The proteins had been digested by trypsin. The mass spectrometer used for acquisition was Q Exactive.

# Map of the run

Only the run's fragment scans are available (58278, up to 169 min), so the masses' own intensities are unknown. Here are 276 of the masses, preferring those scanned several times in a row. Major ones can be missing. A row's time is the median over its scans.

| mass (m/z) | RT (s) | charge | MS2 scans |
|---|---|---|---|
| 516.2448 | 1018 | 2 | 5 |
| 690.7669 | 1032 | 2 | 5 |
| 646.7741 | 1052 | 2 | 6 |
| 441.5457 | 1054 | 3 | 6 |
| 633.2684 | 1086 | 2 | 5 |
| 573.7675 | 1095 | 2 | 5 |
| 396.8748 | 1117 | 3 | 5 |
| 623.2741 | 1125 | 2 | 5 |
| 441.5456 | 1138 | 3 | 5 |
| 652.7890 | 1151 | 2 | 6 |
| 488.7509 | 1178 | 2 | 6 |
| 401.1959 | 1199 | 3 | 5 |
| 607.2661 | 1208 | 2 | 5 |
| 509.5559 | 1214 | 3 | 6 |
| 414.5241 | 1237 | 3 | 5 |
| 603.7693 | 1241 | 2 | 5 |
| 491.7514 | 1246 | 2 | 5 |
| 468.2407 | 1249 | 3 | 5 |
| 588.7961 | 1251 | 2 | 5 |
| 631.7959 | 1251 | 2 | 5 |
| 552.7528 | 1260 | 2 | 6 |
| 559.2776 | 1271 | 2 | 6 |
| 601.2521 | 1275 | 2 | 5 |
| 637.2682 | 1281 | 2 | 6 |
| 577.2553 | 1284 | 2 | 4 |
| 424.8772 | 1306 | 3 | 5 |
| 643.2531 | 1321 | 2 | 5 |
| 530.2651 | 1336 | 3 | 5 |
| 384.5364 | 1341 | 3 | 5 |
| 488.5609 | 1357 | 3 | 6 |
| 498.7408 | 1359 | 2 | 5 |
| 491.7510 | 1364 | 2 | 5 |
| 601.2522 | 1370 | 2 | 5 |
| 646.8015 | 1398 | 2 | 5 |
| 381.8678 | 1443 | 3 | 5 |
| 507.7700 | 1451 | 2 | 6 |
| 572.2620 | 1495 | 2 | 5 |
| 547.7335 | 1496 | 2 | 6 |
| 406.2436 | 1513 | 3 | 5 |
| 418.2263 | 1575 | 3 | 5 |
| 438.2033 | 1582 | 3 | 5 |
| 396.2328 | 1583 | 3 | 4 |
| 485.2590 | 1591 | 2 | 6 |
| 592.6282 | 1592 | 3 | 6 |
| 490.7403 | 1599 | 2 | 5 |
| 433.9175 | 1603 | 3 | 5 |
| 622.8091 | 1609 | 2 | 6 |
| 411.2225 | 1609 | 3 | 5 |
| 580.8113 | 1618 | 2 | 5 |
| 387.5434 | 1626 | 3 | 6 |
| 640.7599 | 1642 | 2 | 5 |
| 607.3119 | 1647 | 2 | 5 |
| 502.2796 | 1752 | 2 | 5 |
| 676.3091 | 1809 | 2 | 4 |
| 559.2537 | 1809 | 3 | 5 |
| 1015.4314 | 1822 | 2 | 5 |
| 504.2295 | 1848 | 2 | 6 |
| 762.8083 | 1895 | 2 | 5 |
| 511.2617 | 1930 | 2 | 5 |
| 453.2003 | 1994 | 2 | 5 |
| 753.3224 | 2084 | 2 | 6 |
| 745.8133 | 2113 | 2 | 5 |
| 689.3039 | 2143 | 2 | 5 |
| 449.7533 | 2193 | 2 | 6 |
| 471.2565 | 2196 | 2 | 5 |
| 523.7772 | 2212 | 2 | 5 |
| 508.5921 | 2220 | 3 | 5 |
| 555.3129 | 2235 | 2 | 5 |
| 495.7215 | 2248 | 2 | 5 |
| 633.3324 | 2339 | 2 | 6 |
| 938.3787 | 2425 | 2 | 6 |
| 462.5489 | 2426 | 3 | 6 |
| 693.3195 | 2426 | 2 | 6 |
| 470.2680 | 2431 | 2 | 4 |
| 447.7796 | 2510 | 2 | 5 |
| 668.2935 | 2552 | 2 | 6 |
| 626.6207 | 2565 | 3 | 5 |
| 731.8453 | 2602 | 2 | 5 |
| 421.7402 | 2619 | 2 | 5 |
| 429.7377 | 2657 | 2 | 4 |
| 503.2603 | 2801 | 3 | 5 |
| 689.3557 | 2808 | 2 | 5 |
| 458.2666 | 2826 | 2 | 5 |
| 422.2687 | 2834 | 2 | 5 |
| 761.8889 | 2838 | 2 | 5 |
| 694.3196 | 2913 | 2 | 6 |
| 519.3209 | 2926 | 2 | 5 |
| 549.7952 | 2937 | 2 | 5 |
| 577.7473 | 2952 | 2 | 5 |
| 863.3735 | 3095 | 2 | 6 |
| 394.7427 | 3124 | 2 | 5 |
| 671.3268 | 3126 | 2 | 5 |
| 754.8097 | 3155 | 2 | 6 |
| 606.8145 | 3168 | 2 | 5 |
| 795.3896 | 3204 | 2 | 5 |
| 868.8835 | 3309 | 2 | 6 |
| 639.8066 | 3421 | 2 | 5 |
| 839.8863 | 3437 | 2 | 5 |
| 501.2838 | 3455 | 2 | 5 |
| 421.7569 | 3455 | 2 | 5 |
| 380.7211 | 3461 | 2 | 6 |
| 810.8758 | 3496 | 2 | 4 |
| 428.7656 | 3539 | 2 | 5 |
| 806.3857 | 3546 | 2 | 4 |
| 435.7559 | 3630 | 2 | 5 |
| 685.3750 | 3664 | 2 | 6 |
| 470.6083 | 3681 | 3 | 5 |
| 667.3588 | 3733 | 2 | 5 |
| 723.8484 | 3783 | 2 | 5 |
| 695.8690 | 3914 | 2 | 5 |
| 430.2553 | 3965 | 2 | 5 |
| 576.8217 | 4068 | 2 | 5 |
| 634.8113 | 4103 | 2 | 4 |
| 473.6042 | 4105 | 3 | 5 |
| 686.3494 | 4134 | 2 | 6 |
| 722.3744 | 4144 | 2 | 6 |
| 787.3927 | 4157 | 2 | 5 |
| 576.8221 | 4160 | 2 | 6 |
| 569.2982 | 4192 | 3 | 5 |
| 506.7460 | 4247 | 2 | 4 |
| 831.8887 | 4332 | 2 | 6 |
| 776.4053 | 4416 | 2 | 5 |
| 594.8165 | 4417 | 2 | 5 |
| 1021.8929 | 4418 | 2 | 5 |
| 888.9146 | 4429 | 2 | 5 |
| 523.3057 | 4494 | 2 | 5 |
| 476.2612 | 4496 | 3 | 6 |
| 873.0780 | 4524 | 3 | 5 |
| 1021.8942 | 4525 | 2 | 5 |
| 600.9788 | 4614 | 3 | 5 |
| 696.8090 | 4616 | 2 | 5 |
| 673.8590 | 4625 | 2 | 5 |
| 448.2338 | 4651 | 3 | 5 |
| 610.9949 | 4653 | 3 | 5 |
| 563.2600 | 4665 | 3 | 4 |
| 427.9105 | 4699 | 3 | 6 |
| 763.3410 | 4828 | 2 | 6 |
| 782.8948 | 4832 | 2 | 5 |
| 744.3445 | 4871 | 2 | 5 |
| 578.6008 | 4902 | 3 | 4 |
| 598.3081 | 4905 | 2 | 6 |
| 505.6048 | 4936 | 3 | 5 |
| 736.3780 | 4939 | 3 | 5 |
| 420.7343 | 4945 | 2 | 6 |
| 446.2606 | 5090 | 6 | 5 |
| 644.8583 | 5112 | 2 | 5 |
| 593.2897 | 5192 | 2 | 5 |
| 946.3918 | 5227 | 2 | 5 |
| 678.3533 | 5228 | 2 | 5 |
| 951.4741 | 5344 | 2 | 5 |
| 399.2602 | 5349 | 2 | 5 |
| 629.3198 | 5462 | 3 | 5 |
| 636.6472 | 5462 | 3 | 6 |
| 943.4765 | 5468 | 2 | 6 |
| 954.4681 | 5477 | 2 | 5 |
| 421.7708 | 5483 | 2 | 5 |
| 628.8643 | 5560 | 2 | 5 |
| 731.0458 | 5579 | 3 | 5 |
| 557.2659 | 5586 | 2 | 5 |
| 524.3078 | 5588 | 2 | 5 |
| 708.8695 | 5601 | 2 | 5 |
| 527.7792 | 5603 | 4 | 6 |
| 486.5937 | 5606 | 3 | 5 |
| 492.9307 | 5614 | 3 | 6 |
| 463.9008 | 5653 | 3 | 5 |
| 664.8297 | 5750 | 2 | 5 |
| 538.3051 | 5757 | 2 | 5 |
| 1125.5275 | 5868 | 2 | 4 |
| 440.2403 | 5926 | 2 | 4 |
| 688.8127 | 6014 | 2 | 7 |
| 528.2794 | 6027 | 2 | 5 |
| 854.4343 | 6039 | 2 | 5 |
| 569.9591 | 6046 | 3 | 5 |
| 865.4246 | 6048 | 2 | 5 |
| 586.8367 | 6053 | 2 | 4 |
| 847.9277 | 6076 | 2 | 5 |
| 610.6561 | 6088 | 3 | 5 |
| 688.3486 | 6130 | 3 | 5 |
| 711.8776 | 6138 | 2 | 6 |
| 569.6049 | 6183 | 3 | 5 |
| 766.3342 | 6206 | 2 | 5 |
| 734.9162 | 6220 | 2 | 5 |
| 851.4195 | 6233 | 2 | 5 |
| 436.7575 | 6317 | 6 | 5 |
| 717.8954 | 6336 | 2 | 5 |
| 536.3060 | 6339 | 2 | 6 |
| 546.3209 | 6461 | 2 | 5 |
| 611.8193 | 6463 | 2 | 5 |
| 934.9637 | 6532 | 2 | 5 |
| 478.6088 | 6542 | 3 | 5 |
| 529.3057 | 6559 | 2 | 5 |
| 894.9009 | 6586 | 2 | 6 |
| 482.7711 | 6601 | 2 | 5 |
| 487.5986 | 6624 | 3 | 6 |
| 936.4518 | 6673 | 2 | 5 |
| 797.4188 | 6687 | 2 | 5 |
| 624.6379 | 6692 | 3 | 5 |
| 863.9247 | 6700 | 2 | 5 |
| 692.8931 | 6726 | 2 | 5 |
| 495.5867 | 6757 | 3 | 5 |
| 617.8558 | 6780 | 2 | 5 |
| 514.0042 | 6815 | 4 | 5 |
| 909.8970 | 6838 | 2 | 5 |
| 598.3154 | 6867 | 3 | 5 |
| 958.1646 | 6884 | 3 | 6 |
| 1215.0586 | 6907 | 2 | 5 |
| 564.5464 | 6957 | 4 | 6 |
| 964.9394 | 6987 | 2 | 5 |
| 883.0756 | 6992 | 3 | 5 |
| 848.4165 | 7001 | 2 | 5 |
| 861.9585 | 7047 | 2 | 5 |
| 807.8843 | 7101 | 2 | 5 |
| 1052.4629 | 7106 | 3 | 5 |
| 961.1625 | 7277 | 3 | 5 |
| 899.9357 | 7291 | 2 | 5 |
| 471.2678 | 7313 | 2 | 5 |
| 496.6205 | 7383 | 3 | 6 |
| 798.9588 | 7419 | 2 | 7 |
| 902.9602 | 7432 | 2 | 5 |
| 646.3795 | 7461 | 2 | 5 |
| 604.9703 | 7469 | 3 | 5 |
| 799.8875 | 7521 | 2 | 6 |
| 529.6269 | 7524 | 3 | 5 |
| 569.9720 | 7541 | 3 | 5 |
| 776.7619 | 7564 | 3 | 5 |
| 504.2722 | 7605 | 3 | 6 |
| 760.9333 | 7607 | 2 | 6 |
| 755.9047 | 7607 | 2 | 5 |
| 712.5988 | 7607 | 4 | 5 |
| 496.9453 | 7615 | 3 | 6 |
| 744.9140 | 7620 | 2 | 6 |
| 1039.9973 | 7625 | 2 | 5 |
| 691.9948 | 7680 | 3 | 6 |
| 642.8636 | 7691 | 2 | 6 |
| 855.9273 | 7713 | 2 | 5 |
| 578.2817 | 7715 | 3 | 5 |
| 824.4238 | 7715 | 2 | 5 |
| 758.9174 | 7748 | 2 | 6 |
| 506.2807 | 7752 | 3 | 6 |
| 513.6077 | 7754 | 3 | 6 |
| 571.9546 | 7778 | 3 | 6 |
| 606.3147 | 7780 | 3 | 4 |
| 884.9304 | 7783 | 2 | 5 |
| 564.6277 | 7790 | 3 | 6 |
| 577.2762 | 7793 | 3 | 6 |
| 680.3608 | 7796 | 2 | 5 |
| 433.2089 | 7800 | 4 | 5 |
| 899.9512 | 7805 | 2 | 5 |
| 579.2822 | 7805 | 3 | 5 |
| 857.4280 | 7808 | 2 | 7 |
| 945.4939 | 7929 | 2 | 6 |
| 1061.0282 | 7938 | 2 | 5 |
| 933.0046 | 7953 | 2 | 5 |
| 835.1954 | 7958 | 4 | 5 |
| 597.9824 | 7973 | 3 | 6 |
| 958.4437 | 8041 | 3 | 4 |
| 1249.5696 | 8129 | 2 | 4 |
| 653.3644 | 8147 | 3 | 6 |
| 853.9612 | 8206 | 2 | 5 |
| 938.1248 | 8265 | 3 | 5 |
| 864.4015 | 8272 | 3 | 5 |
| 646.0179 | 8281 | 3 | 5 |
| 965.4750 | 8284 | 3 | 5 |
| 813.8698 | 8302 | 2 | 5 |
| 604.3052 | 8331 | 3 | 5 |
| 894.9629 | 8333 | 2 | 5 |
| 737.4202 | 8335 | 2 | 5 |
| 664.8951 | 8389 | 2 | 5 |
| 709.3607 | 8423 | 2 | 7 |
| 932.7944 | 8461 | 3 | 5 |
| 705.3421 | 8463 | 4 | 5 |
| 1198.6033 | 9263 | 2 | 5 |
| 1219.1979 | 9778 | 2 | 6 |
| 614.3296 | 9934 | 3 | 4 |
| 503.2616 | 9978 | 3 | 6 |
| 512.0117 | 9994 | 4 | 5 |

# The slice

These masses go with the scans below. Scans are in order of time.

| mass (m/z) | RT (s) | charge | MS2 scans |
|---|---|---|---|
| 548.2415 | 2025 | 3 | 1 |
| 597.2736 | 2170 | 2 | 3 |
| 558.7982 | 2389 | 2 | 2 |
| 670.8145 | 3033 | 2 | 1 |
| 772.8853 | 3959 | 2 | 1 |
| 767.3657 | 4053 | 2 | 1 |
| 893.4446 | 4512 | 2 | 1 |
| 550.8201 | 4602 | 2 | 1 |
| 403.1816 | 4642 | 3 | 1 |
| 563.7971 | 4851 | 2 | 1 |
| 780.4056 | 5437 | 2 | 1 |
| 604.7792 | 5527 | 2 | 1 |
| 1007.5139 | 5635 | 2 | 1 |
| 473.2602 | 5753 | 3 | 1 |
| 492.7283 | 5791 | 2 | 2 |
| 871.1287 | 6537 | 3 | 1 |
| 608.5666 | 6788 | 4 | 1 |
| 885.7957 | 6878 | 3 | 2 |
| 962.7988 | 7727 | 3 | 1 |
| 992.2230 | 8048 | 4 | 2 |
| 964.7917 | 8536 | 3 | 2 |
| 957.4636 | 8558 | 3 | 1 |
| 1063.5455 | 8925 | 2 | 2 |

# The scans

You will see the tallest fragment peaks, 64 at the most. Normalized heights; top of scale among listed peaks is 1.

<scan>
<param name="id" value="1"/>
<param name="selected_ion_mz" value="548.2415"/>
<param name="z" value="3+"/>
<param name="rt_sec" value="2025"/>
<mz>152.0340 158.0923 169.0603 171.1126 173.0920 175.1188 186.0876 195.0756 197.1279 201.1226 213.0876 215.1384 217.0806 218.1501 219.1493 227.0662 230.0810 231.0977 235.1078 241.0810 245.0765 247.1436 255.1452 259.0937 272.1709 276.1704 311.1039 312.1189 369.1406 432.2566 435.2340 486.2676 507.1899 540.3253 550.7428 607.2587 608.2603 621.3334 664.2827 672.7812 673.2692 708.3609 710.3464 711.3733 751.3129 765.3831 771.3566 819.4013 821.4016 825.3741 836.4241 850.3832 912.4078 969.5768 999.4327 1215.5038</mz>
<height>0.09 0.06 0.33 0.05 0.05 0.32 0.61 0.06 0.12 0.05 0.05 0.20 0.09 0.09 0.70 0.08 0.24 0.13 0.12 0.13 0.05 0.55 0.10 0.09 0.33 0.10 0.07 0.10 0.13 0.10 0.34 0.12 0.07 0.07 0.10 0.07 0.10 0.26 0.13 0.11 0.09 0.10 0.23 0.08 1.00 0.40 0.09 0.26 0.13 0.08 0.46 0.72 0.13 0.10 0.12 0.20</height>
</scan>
Ion assignments:
ion	m/z
b_2	186.09
b_2-NH3	169.06
y_5	710.35
y_10	1215.50
y_7	912.41
y_8	999.43
y_11++	672.78
y_3	432.26
y_10++	608.26
y_9++	550.74
y_6	825.37
a_2	158.09
Rank 1: GQIEDTSSDYDREK [90%]

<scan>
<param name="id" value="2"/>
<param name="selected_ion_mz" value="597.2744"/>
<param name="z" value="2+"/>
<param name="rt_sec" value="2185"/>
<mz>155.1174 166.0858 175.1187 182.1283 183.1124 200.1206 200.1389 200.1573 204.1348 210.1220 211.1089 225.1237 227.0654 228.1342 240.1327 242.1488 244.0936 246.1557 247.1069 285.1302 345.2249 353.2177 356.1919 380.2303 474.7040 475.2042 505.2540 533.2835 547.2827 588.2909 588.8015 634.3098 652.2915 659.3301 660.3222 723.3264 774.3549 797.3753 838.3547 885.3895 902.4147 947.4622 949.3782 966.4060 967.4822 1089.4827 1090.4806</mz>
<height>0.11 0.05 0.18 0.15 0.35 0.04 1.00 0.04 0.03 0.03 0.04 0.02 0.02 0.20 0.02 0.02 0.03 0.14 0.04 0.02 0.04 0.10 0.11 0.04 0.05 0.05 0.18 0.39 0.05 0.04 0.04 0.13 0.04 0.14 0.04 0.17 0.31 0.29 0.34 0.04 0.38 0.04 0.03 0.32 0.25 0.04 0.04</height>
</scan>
Ion assignments:
ion	m/z
a_2	200.14
y_8-CH4SO	902.41
y_7	838.35
y_8	966.41
y_7-CH4SO	774.35
b_2	228.13
y_4	505.25
y_1	175.12
y_6	723.33
y_6-CH4SO	659.33
b_3	356.19
y_8-H2O++ isotope	475.20
y_8-H2O++	474.70
y_5-CH4SO	588.29
y_5	652.29
b_2-NH3	211.11
y_8-NH3	949.38
int. QD	244.09
b_2-H2O	210.12
int. LQ	242.15
Rank 1: NLQDAM(ox)QVCR [99%]

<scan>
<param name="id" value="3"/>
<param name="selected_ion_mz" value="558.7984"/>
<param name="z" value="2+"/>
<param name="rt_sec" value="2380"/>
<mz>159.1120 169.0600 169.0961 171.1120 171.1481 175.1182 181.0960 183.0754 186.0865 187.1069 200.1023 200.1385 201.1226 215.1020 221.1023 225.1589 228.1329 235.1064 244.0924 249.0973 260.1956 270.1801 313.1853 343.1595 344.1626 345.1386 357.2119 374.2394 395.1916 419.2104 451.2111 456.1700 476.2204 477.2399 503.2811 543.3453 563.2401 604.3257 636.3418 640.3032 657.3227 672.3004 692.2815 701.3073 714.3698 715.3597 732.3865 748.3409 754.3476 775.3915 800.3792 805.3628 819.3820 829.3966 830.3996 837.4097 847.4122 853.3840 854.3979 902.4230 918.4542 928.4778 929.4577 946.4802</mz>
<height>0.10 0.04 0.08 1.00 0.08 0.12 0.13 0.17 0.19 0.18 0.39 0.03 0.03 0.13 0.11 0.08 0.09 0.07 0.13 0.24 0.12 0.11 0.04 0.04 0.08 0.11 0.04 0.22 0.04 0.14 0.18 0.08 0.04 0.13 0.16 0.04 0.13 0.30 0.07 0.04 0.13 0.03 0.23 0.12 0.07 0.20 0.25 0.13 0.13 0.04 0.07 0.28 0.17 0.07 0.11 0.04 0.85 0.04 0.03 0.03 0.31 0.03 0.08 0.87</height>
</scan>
Ion assignments:
ion	m/z
b_2	171.11
y_8	946.48
y_7	847.41
y_5	604.33
y_6	732.39
y_3	374.24
y_6-NH3	715.36
int. VD-CO	187.11
y_4	503.28
int. VD	215.10
int. DQ	244.09
y_2	260.20
b_3	270.18
int. DQT	345.14
int. NL	228.13
y_8-NH3	929.46
y_6-H2O	714.37
y_7-H2O	829.40
y_3-NH3	357.21
int. VDQ	343.16
int. NL-CO	200.14
y_8-H2O	928.48
Rank 1: AVVDQTENLK [99%]

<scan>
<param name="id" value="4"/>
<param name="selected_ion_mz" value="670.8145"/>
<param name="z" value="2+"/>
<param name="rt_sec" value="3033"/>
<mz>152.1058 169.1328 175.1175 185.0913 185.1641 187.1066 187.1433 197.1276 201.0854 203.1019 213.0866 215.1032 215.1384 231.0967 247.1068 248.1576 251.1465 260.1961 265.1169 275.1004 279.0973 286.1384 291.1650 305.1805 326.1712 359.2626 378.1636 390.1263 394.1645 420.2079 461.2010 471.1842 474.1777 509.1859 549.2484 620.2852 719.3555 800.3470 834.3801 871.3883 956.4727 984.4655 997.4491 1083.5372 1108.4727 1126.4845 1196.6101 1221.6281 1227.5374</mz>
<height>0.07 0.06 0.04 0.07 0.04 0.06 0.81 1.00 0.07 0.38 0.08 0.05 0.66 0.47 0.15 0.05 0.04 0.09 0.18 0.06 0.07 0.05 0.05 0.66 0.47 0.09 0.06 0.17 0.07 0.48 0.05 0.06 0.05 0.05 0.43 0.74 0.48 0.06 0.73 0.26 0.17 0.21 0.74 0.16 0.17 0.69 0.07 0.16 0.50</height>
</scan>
Ion assignments:
ion	m/z
b_2-H2O	197.13
a_2	187.14
y_9	997.45
y_6	620.29
y_8	834.38
y_10	1126.48
y_3	305.18
b_2	215.14
y_11	1227.54
y_7	719.36
y_4	420.21
int. TE	231.10
b_3-H2O	326.17
y_5	549.25
int. TE-CO	203.10
y_10-H2O	1108.47
int. TE-H2O	213.09
int. AE	201.09
int. YD	279.10
int. DV-CO	187.11
int. YDV	378.16
int. TEYD	509.19
y_2	248.16
int. DVA	286.14
int. DV	215.10
Rank 1: ITEYDVAEDGTK [99%]

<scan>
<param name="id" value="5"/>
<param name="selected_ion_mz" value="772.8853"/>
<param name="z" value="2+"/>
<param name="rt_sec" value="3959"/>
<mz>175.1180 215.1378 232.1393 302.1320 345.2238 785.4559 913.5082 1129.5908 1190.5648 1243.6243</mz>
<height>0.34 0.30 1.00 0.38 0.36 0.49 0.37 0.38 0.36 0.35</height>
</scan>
Ion assignments:
ion	m/z
y_2	232.14
y_7	785.46
b_3	302.13
y_10	1129.59
y_8	913.51
y_3	345.22
y_11	1243.62
y_1	175.12
Rank 1: SDVNDTQAQQLIGR [99%]

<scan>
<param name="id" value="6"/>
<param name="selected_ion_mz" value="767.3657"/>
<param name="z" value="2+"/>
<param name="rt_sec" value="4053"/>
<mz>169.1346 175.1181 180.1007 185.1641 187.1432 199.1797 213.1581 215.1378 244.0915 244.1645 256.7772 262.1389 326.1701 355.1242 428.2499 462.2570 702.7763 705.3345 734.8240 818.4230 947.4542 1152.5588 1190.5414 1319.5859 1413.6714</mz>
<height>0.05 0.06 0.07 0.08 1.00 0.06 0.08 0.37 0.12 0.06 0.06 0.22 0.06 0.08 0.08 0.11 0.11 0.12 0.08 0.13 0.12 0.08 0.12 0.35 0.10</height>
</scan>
Ion assignments:
ion	m/z
a_2	187.14
b_2	215.14
y_11	1319.59
y_2	262.14
y_7	818.42
y_8	947.45
y_10	1190.54
int. DQ	244.09
y_6	705.33
y_4	462.26
b_3-H2O	326.17
Rank 1: TLEDQEIQDTVDK [98%]

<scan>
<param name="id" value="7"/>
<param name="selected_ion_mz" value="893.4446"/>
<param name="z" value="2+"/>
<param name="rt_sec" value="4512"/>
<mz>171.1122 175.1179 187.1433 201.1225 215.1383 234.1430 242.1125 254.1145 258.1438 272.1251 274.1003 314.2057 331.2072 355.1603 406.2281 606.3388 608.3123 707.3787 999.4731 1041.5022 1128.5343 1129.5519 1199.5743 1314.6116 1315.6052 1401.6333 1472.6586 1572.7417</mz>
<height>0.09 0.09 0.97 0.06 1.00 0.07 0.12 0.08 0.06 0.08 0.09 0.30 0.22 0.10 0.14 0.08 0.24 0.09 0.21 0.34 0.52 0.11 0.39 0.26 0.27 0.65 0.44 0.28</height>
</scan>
Ion assignments:
ion	m/z
b_2	215.14
a_2	187.14
y_13	1401.63
y_10	1128.53
y_14	1472.66
y_11	1199.57
y_9	1041.50
b_3	314.21
y_12 isotope	1315.61
y_12	1314.61
y_5	608.31
y_3	331.21
y_6	707.38
y_1	175.12
int. VA	171.11
int. ASD	274.10
int. VAS	258.14
Rank 1: TIVASDASGNYVNYGVR [99%]

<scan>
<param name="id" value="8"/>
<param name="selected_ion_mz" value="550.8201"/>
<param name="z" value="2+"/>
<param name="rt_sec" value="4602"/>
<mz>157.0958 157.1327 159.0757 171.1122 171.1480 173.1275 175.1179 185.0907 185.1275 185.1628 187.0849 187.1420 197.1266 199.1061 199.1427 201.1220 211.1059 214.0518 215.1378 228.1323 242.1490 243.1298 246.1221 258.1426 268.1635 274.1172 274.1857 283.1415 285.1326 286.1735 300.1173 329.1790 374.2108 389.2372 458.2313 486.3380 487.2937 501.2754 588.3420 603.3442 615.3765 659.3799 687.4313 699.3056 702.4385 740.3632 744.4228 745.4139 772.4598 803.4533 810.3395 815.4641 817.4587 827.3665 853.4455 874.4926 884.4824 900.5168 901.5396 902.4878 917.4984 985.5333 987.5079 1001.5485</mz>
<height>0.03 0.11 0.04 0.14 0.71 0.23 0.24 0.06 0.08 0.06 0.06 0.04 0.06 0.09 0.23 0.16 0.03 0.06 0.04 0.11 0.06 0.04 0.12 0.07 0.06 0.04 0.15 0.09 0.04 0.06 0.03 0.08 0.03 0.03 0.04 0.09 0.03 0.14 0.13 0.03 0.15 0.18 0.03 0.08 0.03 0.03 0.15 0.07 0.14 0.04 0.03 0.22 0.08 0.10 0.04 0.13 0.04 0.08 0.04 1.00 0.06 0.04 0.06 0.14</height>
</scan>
Ion assignments:
ion	m/z
y_8	902.49
a_2	171.15
y_1	175.12
b_2	199.14
y_7	815.46
y_6	744.42
y_5	615.38
y_2	274.19
y_9	1001.55
y_9++	501.28
y_4	486.34
int. VSA	258.14
b_3	286.17
b_3-H2O	268.16
int. EL	243.13
y_8-H2O	884.48
int. EL-CO	215.14
int. SA	159.08
Rank 1: VVSAEELVVR [99%]

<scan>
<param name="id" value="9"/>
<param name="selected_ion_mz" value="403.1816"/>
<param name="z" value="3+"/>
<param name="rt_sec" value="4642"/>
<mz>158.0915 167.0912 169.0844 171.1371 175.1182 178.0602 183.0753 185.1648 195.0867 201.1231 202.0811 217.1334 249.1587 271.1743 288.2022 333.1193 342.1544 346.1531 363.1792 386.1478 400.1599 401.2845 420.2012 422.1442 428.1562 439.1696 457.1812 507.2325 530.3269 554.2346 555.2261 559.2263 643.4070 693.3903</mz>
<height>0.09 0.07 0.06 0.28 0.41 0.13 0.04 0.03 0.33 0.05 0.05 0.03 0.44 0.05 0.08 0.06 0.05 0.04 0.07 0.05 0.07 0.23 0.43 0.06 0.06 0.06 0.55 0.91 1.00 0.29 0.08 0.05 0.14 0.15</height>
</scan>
Ion assignments:
ion	m/z
y_5	507.23
b_4	457.18
y_4	420.20
y_1	175.12
b_2	195.09
b_5	554.23
y_1-NH3	158.09
int. HFD	400.16
y_3	363.18
a_2	167.09
b_4-H2O	439.17
int. SGGM	333.12
b_3	342.15
int. SGG	202.08
y_3-NH3	346.15
Rank 1: GHFDPFSGGMR [99%]

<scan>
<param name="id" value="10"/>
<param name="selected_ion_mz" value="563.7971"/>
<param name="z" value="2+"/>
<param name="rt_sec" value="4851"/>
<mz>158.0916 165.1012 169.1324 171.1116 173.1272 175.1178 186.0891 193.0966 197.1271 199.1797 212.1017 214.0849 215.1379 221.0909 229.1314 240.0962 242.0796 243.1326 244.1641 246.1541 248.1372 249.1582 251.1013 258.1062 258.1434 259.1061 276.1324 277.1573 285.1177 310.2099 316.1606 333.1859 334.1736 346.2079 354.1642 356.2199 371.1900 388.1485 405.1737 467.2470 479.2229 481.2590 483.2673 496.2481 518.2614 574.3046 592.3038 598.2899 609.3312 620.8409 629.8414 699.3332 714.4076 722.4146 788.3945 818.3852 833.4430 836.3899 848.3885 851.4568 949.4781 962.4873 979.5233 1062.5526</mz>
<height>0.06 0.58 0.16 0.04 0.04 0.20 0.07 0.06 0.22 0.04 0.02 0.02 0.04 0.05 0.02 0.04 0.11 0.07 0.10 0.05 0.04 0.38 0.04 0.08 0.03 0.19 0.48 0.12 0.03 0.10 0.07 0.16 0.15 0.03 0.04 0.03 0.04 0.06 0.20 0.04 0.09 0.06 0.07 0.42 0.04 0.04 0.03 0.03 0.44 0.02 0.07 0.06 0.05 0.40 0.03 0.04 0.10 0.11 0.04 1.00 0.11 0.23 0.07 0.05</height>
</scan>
Ion assignments:
ion	m/z
y_7	851.46
b_2	276.13
y_5	609.33
y_4	496.25
y_6	722.41
y_8-NH3	962.49
b_3	405.17
y_1	175.12
b_2-NH3	259.11
y_3	333.19
y_7-H2O	833.44
y_4-NH3	479.22
int. QE	258.11
y_3-NH3	316.16
y_8	979.52
int. EL	243.13
b_3-NH3	388.15
y_1-NH3	158.09
y_8-H2O++	481.26
y_2	246.15
int. QEL	371.19
int. EL-CO	215.14
int. YS	251.10
int. QE-H2O	240.10
b_4	518.26
a_2	248.14
y_5-NH3	592.30
Rank 1: FQELLYSAR [99%]

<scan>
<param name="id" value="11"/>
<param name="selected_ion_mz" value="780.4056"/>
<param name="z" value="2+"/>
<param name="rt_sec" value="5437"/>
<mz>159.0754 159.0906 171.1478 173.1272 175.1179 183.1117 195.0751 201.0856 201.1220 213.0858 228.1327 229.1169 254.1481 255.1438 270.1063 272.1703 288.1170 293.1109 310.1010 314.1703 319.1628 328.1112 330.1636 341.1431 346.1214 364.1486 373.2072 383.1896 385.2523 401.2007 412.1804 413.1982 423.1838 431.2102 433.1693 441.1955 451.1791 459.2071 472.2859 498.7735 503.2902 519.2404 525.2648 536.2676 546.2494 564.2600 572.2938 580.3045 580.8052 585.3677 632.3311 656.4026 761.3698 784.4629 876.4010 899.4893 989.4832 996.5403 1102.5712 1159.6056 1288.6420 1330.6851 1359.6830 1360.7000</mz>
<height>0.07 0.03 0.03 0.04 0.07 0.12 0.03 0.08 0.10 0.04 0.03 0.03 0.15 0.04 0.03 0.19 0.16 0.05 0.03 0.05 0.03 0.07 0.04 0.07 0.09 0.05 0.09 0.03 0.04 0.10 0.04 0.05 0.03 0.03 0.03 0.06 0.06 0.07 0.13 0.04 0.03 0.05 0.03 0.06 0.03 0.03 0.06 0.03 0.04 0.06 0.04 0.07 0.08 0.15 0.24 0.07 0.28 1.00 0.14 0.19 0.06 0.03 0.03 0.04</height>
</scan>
Ion assignments:
ion	m/z
y_9	996.54
y_2	272.17
y_10	1159.61
int. SAE	288.12
b_3-H2O	254.15
y_7	784.46
y_4	472.29
b_2-H2O	183.11
b_4	401.20
b_2	201.12
a_4	373.21
int. AE	201.09
int. SA	159.08
y_1	175.12
y_8	899.49
int. PDQ	341.14
y_6	656.40
a_5	536.27
int. SAEY	451.18
y_5	585.37
b_12	1288.64
int. EY	293.11
int. AEY	364.15
int. PDQA	412.18
y_2-NH3	255.14
a_2	173.13
y_9++	498.77
int. PD	213.09
y_3	385.25
y_10++ isotope	580.81
b_5	564.26
y_12	1359.68
int. PDQAI	525.26
int. SAE-H2O	270.11
y_10++	580.30
b_4-H2O	383.19
b_5-H2O	546.25
Rank 1: LSAEYPDQAISIPR [99%]

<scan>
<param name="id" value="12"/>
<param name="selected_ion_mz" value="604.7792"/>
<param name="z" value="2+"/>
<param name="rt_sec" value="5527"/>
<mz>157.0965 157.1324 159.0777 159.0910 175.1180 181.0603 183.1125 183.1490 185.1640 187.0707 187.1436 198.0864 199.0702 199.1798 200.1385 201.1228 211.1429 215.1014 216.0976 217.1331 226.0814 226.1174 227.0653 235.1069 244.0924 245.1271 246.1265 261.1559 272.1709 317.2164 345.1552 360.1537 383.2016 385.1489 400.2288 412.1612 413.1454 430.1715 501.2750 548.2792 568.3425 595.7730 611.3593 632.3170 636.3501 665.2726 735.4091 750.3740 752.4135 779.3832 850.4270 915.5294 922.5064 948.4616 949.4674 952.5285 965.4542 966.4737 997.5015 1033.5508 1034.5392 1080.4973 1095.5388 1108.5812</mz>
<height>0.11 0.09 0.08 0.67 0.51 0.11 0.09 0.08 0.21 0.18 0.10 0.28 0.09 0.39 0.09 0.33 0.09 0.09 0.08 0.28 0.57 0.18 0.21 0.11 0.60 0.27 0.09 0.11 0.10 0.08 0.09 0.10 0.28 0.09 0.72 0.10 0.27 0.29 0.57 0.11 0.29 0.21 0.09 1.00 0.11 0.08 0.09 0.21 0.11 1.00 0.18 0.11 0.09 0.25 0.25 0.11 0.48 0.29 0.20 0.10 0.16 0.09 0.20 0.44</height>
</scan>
Ion assignments:
ion	m/z
y_5	632.32
y_6	779.38
y_3	400.23
immonium W	159.09
b_2	244.09
y_4	501.28
b_2-H2O	226.08
y_1	175.12
y_7	965.45
b_3	430.17
y_3-NH3	383.20
b_3-NH3	413.15
p-H2O++	595.77
b_2-NH3	227.07
int. PQ	226.12
b_3-H2O	412.16
y_8	1080.50
a_2	216.10
Rank 1: QDWFMTPQR [99%]

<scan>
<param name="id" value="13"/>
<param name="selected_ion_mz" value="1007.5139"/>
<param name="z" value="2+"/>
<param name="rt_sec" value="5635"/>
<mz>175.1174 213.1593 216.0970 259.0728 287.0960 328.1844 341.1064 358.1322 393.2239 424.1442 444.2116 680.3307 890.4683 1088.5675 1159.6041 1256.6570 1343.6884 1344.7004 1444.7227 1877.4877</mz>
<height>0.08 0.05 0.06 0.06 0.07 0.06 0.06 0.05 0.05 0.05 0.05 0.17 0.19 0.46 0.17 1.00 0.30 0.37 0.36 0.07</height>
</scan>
Ion assignments:
ion	m/z
y_12	1256.66
y_10	1088.57
y_13 isotope	1344.70
y_14	1444.72
y_13	1343.69
y_8	890.47
y_6	680.33
y_11	1159.60
y_1	175.12
int. DNG	287.10
b_3	328.18
int. DNGA	358.13
y_3	393.22
b_2	213.16
Rank 1: LVDNGATSPAPTPLSEAAFR [99%]

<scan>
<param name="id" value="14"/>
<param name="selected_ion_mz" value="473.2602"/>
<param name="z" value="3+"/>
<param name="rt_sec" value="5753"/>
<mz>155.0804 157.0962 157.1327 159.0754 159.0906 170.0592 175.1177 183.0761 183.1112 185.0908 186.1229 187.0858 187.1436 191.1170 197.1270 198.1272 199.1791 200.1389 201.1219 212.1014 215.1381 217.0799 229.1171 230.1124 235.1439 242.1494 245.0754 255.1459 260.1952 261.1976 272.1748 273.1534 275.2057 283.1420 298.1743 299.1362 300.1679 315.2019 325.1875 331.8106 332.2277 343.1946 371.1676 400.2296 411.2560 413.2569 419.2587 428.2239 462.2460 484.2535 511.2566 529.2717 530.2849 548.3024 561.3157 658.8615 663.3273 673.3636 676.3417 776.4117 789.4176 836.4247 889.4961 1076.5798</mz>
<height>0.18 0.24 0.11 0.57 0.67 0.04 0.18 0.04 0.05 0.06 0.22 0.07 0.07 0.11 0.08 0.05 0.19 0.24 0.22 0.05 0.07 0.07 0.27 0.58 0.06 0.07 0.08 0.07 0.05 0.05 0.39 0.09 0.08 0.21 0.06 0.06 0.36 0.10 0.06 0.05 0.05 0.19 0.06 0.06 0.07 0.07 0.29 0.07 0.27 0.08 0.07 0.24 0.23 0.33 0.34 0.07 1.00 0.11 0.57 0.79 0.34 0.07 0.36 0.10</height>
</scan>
Ion assignments:
ion	m/z
y_6	663.33
y_7	776.41
immonium W	159.09
b_3	230.11
b_2	159.08
int. LW-CO	272.17
y_8	889.50
int. LW	300.17
y_5	548.30
y_4	419.26
int. ID	229.12
b_5	529.27
y_5-H2O	530.28
int. ID-CO	201.12
int. GK	186.12
b_4	343.19
y_3-NH3	315.20
int. SGK	273.15
int. DE	245.08
y_2	275.21
int. GAL	242.15
int. SGK-H2O	255.15
int. ES	217.08
y_12++	658.86
int. GALW	428.22
b_4-H2O	325.19
b_3-H2O	212.10
y_3	332.23
Rank 1: TGALWLIDESGKK [99%]

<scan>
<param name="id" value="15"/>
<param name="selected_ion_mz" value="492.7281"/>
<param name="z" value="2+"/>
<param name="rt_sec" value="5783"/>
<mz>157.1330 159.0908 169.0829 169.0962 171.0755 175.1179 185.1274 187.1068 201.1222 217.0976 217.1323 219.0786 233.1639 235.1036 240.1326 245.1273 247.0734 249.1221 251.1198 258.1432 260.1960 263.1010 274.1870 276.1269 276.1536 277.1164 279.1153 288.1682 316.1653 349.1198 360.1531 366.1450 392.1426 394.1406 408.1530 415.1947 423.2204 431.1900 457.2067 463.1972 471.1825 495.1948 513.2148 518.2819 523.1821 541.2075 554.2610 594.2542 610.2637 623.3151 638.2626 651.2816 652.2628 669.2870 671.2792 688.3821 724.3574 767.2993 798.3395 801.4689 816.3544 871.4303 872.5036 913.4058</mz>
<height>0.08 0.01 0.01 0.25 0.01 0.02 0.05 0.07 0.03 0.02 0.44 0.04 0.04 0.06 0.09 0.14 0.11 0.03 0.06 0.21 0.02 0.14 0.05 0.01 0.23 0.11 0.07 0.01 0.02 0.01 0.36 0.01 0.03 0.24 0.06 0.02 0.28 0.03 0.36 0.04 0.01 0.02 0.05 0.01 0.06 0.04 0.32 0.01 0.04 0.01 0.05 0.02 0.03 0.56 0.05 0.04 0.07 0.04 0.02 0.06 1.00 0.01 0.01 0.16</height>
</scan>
Ion assignments:
ion	m/z
y_6	816.35
y_5	669.29
int. PF-CO	217.13
int. PFD	360.15
y_7++	457.21
y_4	554.26
y_3	423.22
b_2	169.10
int. FDM	394.14
y_2	276.15
y_2-H2O	258.14
y_7	913.41
int. PF	245.13
int. FD	263.10
int. FE	277.12
int. DM	247.07
int. MF	279.12
int. MFE	408.15
int. MF-CO	251.12
int. DMFE	523.18
int. PFDMF	638.26
int. PFDMFE	767.30
int. DM-CO	219.08
int. FDMF	541.21
int. FE-CO	249.12
y_5-NH3	652.26
b_4	431.19
y_6-H2O	798.34
b_3	316.17
y_5-H2O	651.28
a_3	288.17
Rank 1: APFDMFEK [99%]

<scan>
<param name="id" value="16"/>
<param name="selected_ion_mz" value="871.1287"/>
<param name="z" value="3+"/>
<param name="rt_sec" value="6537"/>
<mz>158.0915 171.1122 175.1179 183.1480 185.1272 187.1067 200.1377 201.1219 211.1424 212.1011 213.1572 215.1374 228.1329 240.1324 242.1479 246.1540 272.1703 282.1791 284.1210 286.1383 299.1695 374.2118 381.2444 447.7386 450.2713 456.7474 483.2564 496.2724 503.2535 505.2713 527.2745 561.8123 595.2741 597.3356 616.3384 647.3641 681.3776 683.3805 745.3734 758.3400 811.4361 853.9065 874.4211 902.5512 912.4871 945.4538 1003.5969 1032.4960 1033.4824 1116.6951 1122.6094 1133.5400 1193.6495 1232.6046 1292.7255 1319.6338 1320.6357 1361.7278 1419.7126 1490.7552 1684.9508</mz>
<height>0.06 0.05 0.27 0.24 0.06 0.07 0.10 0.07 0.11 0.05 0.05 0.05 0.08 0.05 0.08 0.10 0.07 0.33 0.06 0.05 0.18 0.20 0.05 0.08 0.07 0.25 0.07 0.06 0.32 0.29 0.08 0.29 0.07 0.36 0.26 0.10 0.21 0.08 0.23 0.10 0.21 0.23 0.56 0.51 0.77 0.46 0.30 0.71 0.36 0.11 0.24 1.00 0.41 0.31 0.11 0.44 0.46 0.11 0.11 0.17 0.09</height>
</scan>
Ion assignments:
ion	m/z
y_10	1133.54
b_8	912.49
y_9	1032.50
y_7	874.42
y_12 isotope	1320.64
y_8	945.45
y_12	1319.63
b_11	1193.65
b_11++	597.34
int. PIA	282.18
y_4	503.25
y_11	1232.60
b_10++	561.81
b_9++	505.27
y_1	175.12
y_5	616.34
b_8++	456.75
int. PI-CO	183.15
b_10	1122.61
y_6	745.37
b_7	811.44
b_13-H2O++	681.38
y_3	374.21
int. PI	211.14
b_12	1292.73
y_2	246.15
int. LQ	242.15
b_8-H2O++	447.74
b_6	683.38
int. SL	201.12
int. VS	187.11
y_1-NH3	158.09
b_9-H2O++	496.27
int. IA	185.13
int. PIAV	381.24
int. AV	171.11
int. PTS	286.14
Rank 1: RPTSLQQTPIAVSVTSAEEIEQAR [99%]

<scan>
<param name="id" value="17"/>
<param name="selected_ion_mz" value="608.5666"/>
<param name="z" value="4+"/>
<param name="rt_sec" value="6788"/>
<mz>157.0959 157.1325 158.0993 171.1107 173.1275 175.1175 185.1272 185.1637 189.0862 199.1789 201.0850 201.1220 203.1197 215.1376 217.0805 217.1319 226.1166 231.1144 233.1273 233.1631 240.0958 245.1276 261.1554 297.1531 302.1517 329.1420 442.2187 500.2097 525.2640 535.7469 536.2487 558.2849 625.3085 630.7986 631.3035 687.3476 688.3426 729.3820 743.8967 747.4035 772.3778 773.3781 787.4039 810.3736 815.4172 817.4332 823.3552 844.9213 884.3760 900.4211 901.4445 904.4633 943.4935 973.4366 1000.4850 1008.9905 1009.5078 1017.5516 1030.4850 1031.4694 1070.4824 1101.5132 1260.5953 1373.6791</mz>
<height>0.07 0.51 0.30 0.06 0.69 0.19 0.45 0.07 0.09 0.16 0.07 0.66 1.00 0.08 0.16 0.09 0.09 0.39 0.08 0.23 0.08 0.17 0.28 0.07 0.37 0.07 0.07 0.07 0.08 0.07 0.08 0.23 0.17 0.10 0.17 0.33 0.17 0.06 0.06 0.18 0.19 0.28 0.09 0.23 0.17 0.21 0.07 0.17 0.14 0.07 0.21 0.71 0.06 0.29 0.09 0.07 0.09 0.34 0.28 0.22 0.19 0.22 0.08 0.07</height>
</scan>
Ion assignments: no ion series assigned
Rank 1: none found

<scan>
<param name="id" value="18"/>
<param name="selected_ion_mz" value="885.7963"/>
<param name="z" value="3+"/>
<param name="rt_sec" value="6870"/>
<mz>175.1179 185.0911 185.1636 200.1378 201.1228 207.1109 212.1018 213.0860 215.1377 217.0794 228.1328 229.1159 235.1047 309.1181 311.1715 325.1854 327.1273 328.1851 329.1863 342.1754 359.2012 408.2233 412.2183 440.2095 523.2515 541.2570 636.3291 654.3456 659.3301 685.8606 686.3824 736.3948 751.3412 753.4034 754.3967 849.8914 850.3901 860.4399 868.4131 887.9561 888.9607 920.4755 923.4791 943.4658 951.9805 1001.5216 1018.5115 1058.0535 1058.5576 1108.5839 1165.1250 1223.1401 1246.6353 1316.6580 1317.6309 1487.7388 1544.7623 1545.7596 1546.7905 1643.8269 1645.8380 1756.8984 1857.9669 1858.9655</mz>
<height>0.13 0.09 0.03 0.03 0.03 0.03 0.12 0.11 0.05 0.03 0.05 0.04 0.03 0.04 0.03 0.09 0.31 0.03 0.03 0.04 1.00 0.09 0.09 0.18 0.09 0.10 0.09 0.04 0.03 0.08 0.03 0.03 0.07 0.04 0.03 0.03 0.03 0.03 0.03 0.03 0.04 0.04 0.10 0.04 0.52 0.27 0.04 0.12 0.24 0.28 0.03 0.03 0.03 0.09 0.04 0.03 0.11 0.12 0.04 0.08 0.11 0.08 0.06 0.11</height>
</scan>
Ion assignments:
ion	m/z
y_3	359.20
y_19++	951.98
b_3	327.13
y_22++	1108.58
y_20++	1001.52
y_21++ isotope	1058.56
b_4	440.21
y_1	175.12
int. PN	212.10
y_21++	1058.05
b_2	213.09
b_5	541.26
y_18++	923.48
b_6-H2O	636.33
b_5-H2O	523.25
a_2	185.09
int. PNL	325.19
a_4	412.22
y_17-H2O	1756.90
int. LT	215.14
int. NL	228.13
b_6	654.35
y_8	920.48
b_3-H2O	309.12
y_3-NH3	342.18
b_7	753.40
y_19-NH3++	943.47
y_17++	887.96
y_23++	1165.13
int. NL-CO	200.14
int. YA-CO	207.11
int. LVD	328.19
b_7-NH3	736.39
y_6	686.38
int. YA	235.10
Rank 1: DPNLTLVGAGTTLGGRPDYALVDPSR [90%]

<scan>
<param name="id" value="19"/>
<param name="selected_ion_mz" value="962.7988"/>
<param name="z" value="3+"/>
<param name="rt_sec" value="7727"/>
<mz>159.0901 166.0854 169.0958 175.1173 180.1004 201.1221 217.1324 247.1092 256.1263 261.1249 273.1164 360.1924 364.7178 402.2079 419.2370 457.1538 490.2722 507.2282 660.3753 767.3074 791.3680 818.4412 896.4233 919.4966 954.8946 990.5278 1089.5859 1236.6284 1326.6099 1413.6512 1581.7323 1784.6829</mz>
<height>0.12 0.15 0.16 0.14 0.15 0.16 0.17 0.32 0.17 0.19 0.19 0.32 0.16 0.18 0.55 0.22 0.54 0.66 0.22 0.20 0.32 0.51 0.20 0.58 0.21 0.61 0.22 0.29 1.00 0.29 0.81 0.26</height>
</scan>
Ion assignments:
ion	m/z
y_10	990.53
y_9	919.50
y_3	419.24
y_4	490.27
y_8	818.44
b_3	360.19
b_2	247.11
y_6	660.38
y_11	1089.59
int. PEDD	457.15
int. M(ox)L	261.12
y_3-NH3	402.21
int. AP	169.10
y_1	175.12
Rank 1: VM(ox)LMPEDDPNMTYIMVATGTGIAPFR [80%]; else VMLMPEDDPNMTYIM(ox)VATGTGIAPFR [10%]

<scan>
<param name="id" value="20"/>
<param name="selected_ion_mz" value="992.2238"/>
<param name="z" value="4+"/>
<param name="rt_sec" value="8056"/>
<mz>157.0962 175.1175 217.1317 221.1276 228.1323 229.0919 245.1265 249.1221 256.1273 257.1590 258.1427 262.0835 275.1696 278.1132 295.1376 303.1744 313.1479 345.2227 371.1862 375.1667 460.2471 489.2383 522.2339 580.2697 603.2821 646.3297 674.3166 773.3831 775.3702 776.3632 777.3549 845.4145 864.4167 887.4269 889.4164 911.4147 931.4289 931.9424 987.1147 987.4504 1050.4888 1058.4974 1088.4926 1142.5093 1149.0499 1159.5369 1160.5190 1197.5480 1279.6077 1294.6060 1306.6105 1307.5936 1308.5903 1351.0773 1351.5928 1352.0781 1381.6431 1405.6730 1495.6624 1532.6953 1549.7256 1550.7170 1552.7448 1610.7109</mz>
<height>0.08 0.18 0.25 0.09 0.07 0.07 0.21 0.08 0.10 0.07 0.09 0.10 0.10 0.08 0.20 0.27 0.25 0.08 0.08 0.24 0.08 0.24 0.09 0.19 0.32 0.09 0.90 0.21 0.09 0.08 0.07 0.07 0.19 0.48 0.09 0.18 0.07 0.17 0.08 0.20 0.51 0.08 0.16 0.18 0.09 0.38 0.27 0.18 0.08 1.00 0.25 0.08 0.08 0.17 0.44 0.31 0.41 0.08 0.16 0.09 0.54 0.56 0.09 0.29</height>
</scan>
Ion assignments: no ion series assigned
Rank 1: unknown

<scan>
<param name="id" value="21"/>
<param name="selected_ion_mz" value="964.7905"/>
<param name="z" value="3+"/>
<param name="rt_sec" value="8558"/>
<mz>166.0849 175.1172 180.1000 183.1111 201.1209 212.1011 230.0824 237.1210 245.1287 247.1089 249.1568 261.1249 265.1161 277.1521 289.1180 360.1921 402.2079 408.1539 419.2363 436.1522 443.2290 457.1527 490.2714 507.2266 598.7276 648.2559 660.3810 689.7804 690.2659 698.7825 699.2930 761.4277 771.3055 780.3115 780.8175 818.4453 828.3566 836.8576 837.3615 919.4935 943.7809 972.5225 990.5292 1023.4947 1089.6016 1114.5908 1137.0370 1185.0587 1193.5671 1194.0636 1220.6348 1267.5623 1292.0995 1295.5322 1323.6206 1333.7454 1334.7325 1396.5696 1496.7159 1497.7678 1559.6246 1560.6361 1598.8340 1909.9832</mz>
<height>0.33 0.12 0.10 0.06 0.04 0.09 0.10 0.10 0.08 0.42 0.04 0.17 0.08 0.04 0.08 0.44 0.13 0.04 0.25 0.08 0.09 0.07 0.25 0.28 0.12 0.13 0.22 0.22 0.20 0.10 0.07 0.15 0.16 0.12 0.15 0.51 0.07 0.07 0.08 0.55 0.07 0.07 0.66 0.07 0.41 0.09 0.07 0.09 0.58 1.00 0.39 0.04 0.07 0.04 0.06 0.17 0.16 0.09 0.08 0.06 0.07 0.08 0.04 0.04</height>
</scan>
Ion assignments:
ion	m/z
y_10	990.53
y_9	919.49
y_8	818.45
y_11	1089.60
y_12	1220.63
y_3	419.24
y_4	490.27
y_6	660.38
y_13	1333.75
y_7	761.43
y_3-NH3	402.21
y_1	175.12
b_12	1396.57
b_13 isotope	1560.64
b_13	1559.62
y_10-H2O	972.52
b_11	1295.53
Rank 1: VMLMPEDDPNMTYIMVATGTGIAPFR and a sodium ion in place of a proton (+21.982 Da), position not fixed by the fragments [90%]

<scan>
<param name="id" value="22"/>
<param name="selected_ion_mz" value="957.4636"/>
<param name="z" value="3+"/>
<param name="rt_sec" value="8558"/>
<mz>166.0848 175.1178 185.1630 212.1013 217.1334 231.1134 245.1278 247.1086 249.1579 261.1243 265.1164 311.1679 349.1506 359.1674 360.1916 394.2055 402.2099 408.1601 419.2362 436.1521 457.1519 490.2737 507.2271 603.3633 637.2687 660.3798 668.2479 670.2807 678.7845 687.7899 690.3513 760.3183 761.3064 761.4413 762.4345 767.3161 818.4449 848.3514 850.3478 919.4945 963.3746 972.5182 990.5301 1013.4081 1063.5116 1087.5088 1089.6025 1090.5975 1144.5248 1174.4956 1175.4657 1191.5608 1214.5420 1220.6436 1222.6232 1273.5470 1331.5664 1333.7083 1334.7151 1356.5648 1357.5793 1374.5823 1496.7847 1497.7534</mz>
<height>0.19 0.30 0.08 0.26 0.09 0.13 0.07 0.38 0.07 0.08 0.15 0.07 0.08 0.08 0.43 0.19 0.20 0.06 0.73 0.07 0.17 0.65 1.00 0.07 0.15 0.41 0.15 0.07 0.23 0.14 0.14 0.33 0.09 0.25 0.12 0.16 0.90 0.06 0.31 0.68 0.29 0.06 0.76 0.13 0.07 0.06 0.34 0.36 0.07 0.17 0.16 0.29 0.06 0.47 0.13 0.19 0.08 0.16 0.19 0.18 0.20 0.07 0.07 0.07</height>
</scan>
Against scan 21, the neutral mass is about 21.98 Da lighter. The peaks in common include that scan's y_4, y_6, y_7, y_8, y_9, y_10, y_11 and y_12. Shifted by that mass: scan 21's b_11 to 1273.55, b_12 to 1374.58.
Ion assignments:
ion	m/z
y_8	818.44
y_10	990.53
y_3	419.24
y_9	919.49
y_4	490.27
y_12	1220.64
y_6	660.38
int. TY-H2O	247.11
y_11 isotope	1090.60
y_11	1089.60
y_1	175.12
int. PN	212.10
y_7	761.44
b_12-H2O isotope	1357.58
y_3-NH3	402.21
b_11	1273.55
y_13 isotope	1334.72
b_12-H2O	1356.56
int. PEDD	457.15
y_13	1333.71
int. PEDDPN	668.25
int. TY	265.12
b_2	231.11
int. PF-CO	217.13
b_12	1374.58
int. PF	245.13
y_5	603.36
y_14	1496.78
y_10-H2O	972.52
Rank 1: VMLMPEDDPNMTYIMVATGTGIAPFR [90%]

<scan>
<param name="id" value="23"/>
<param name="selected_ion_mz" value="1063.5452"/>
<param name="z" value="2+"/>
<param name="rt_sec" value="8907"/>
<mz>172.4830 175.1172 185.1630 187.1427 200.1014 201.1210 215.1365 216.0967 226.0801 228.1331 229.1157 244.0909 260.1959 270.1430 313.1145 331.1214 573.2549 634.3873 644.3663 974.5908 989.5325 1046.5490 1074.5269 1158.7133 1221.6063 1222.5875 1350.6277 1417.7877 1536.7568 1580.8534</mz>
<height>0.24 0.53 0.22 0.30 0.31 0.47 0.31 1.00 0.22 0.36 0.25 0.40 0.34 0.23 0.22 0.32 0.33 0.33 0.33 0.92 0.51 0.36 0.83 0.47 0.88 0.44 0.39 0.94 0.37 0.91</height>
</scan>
Ion assignments:
ion	m/z
a_3	216.10
y_14	1417.79
y_9	974.59
y_15	1580.85
y_11	1158.71
b_3	244.09
int. IN	228.13
y_2	260.20
y_5	634.39
b_4	331.12
b_4-H2O	313.11
b_3-H2O	226.08
Rank 1: DGASSQYGSDAIAGVINFILK [90%]

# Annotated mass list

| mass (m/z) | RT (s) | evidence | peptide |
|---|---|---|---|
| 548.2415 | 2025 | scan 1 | GQIEDTSSDYDREK |
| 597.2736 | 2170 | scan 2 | NLQDAM(ox)QVCR |
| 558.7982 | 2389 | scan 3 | AVVDQTENLK |
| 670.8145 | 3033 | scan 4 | ITEYDVAEDGTK |
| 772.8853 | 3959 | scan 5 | SDVNDTQAQQLIGR |
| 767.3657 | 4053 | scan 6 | TLEDQEIQDTVDK |
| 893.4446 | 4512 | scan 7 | TIVASDASGNYVNYGVR |
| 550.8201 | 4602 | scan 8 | VVSAEELVVR |
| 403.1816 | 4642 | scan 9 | GHFDPFSGGMR |
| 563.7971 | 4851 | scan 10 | FQELLYSAR |
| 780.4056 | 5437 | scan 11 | LSAEYPDQAISIPR |
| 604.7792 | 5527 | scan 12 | QDWFMTPQR |
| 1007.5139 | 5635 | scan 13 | LVDNGATSPAPTPLSEAAFR |
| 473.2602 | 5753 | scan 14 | TGALWLIDESGKK |
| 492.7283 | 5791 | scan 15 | APFDMFEK |
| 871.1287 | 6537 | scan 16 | RPTSLQQTPIAVSVTSAEEIEQAR |
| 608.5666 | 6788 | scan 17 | not assigned |
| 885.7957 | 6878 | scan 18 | DPNLTLVGAGTTLGGRPDYALVDPSR |
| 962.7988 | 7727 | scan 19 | VM(ox)LMPEDDPNMTYIMVATGTGIAPFR (site uncertain) |
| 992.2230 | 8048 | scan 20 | not assigned |
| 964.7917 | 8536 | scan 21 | VMLMPEDDPNMTYIMVATGTGIAPFR and a sodium ion in place of a proton (+21.982 Da), position not fixed by the fragments |
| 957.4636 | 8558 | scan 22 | VMLMPEDDPNMTYIMVATGTGIAPFR |
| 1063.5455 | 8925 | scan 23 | DGASSQYGSDAIAGVINFILK |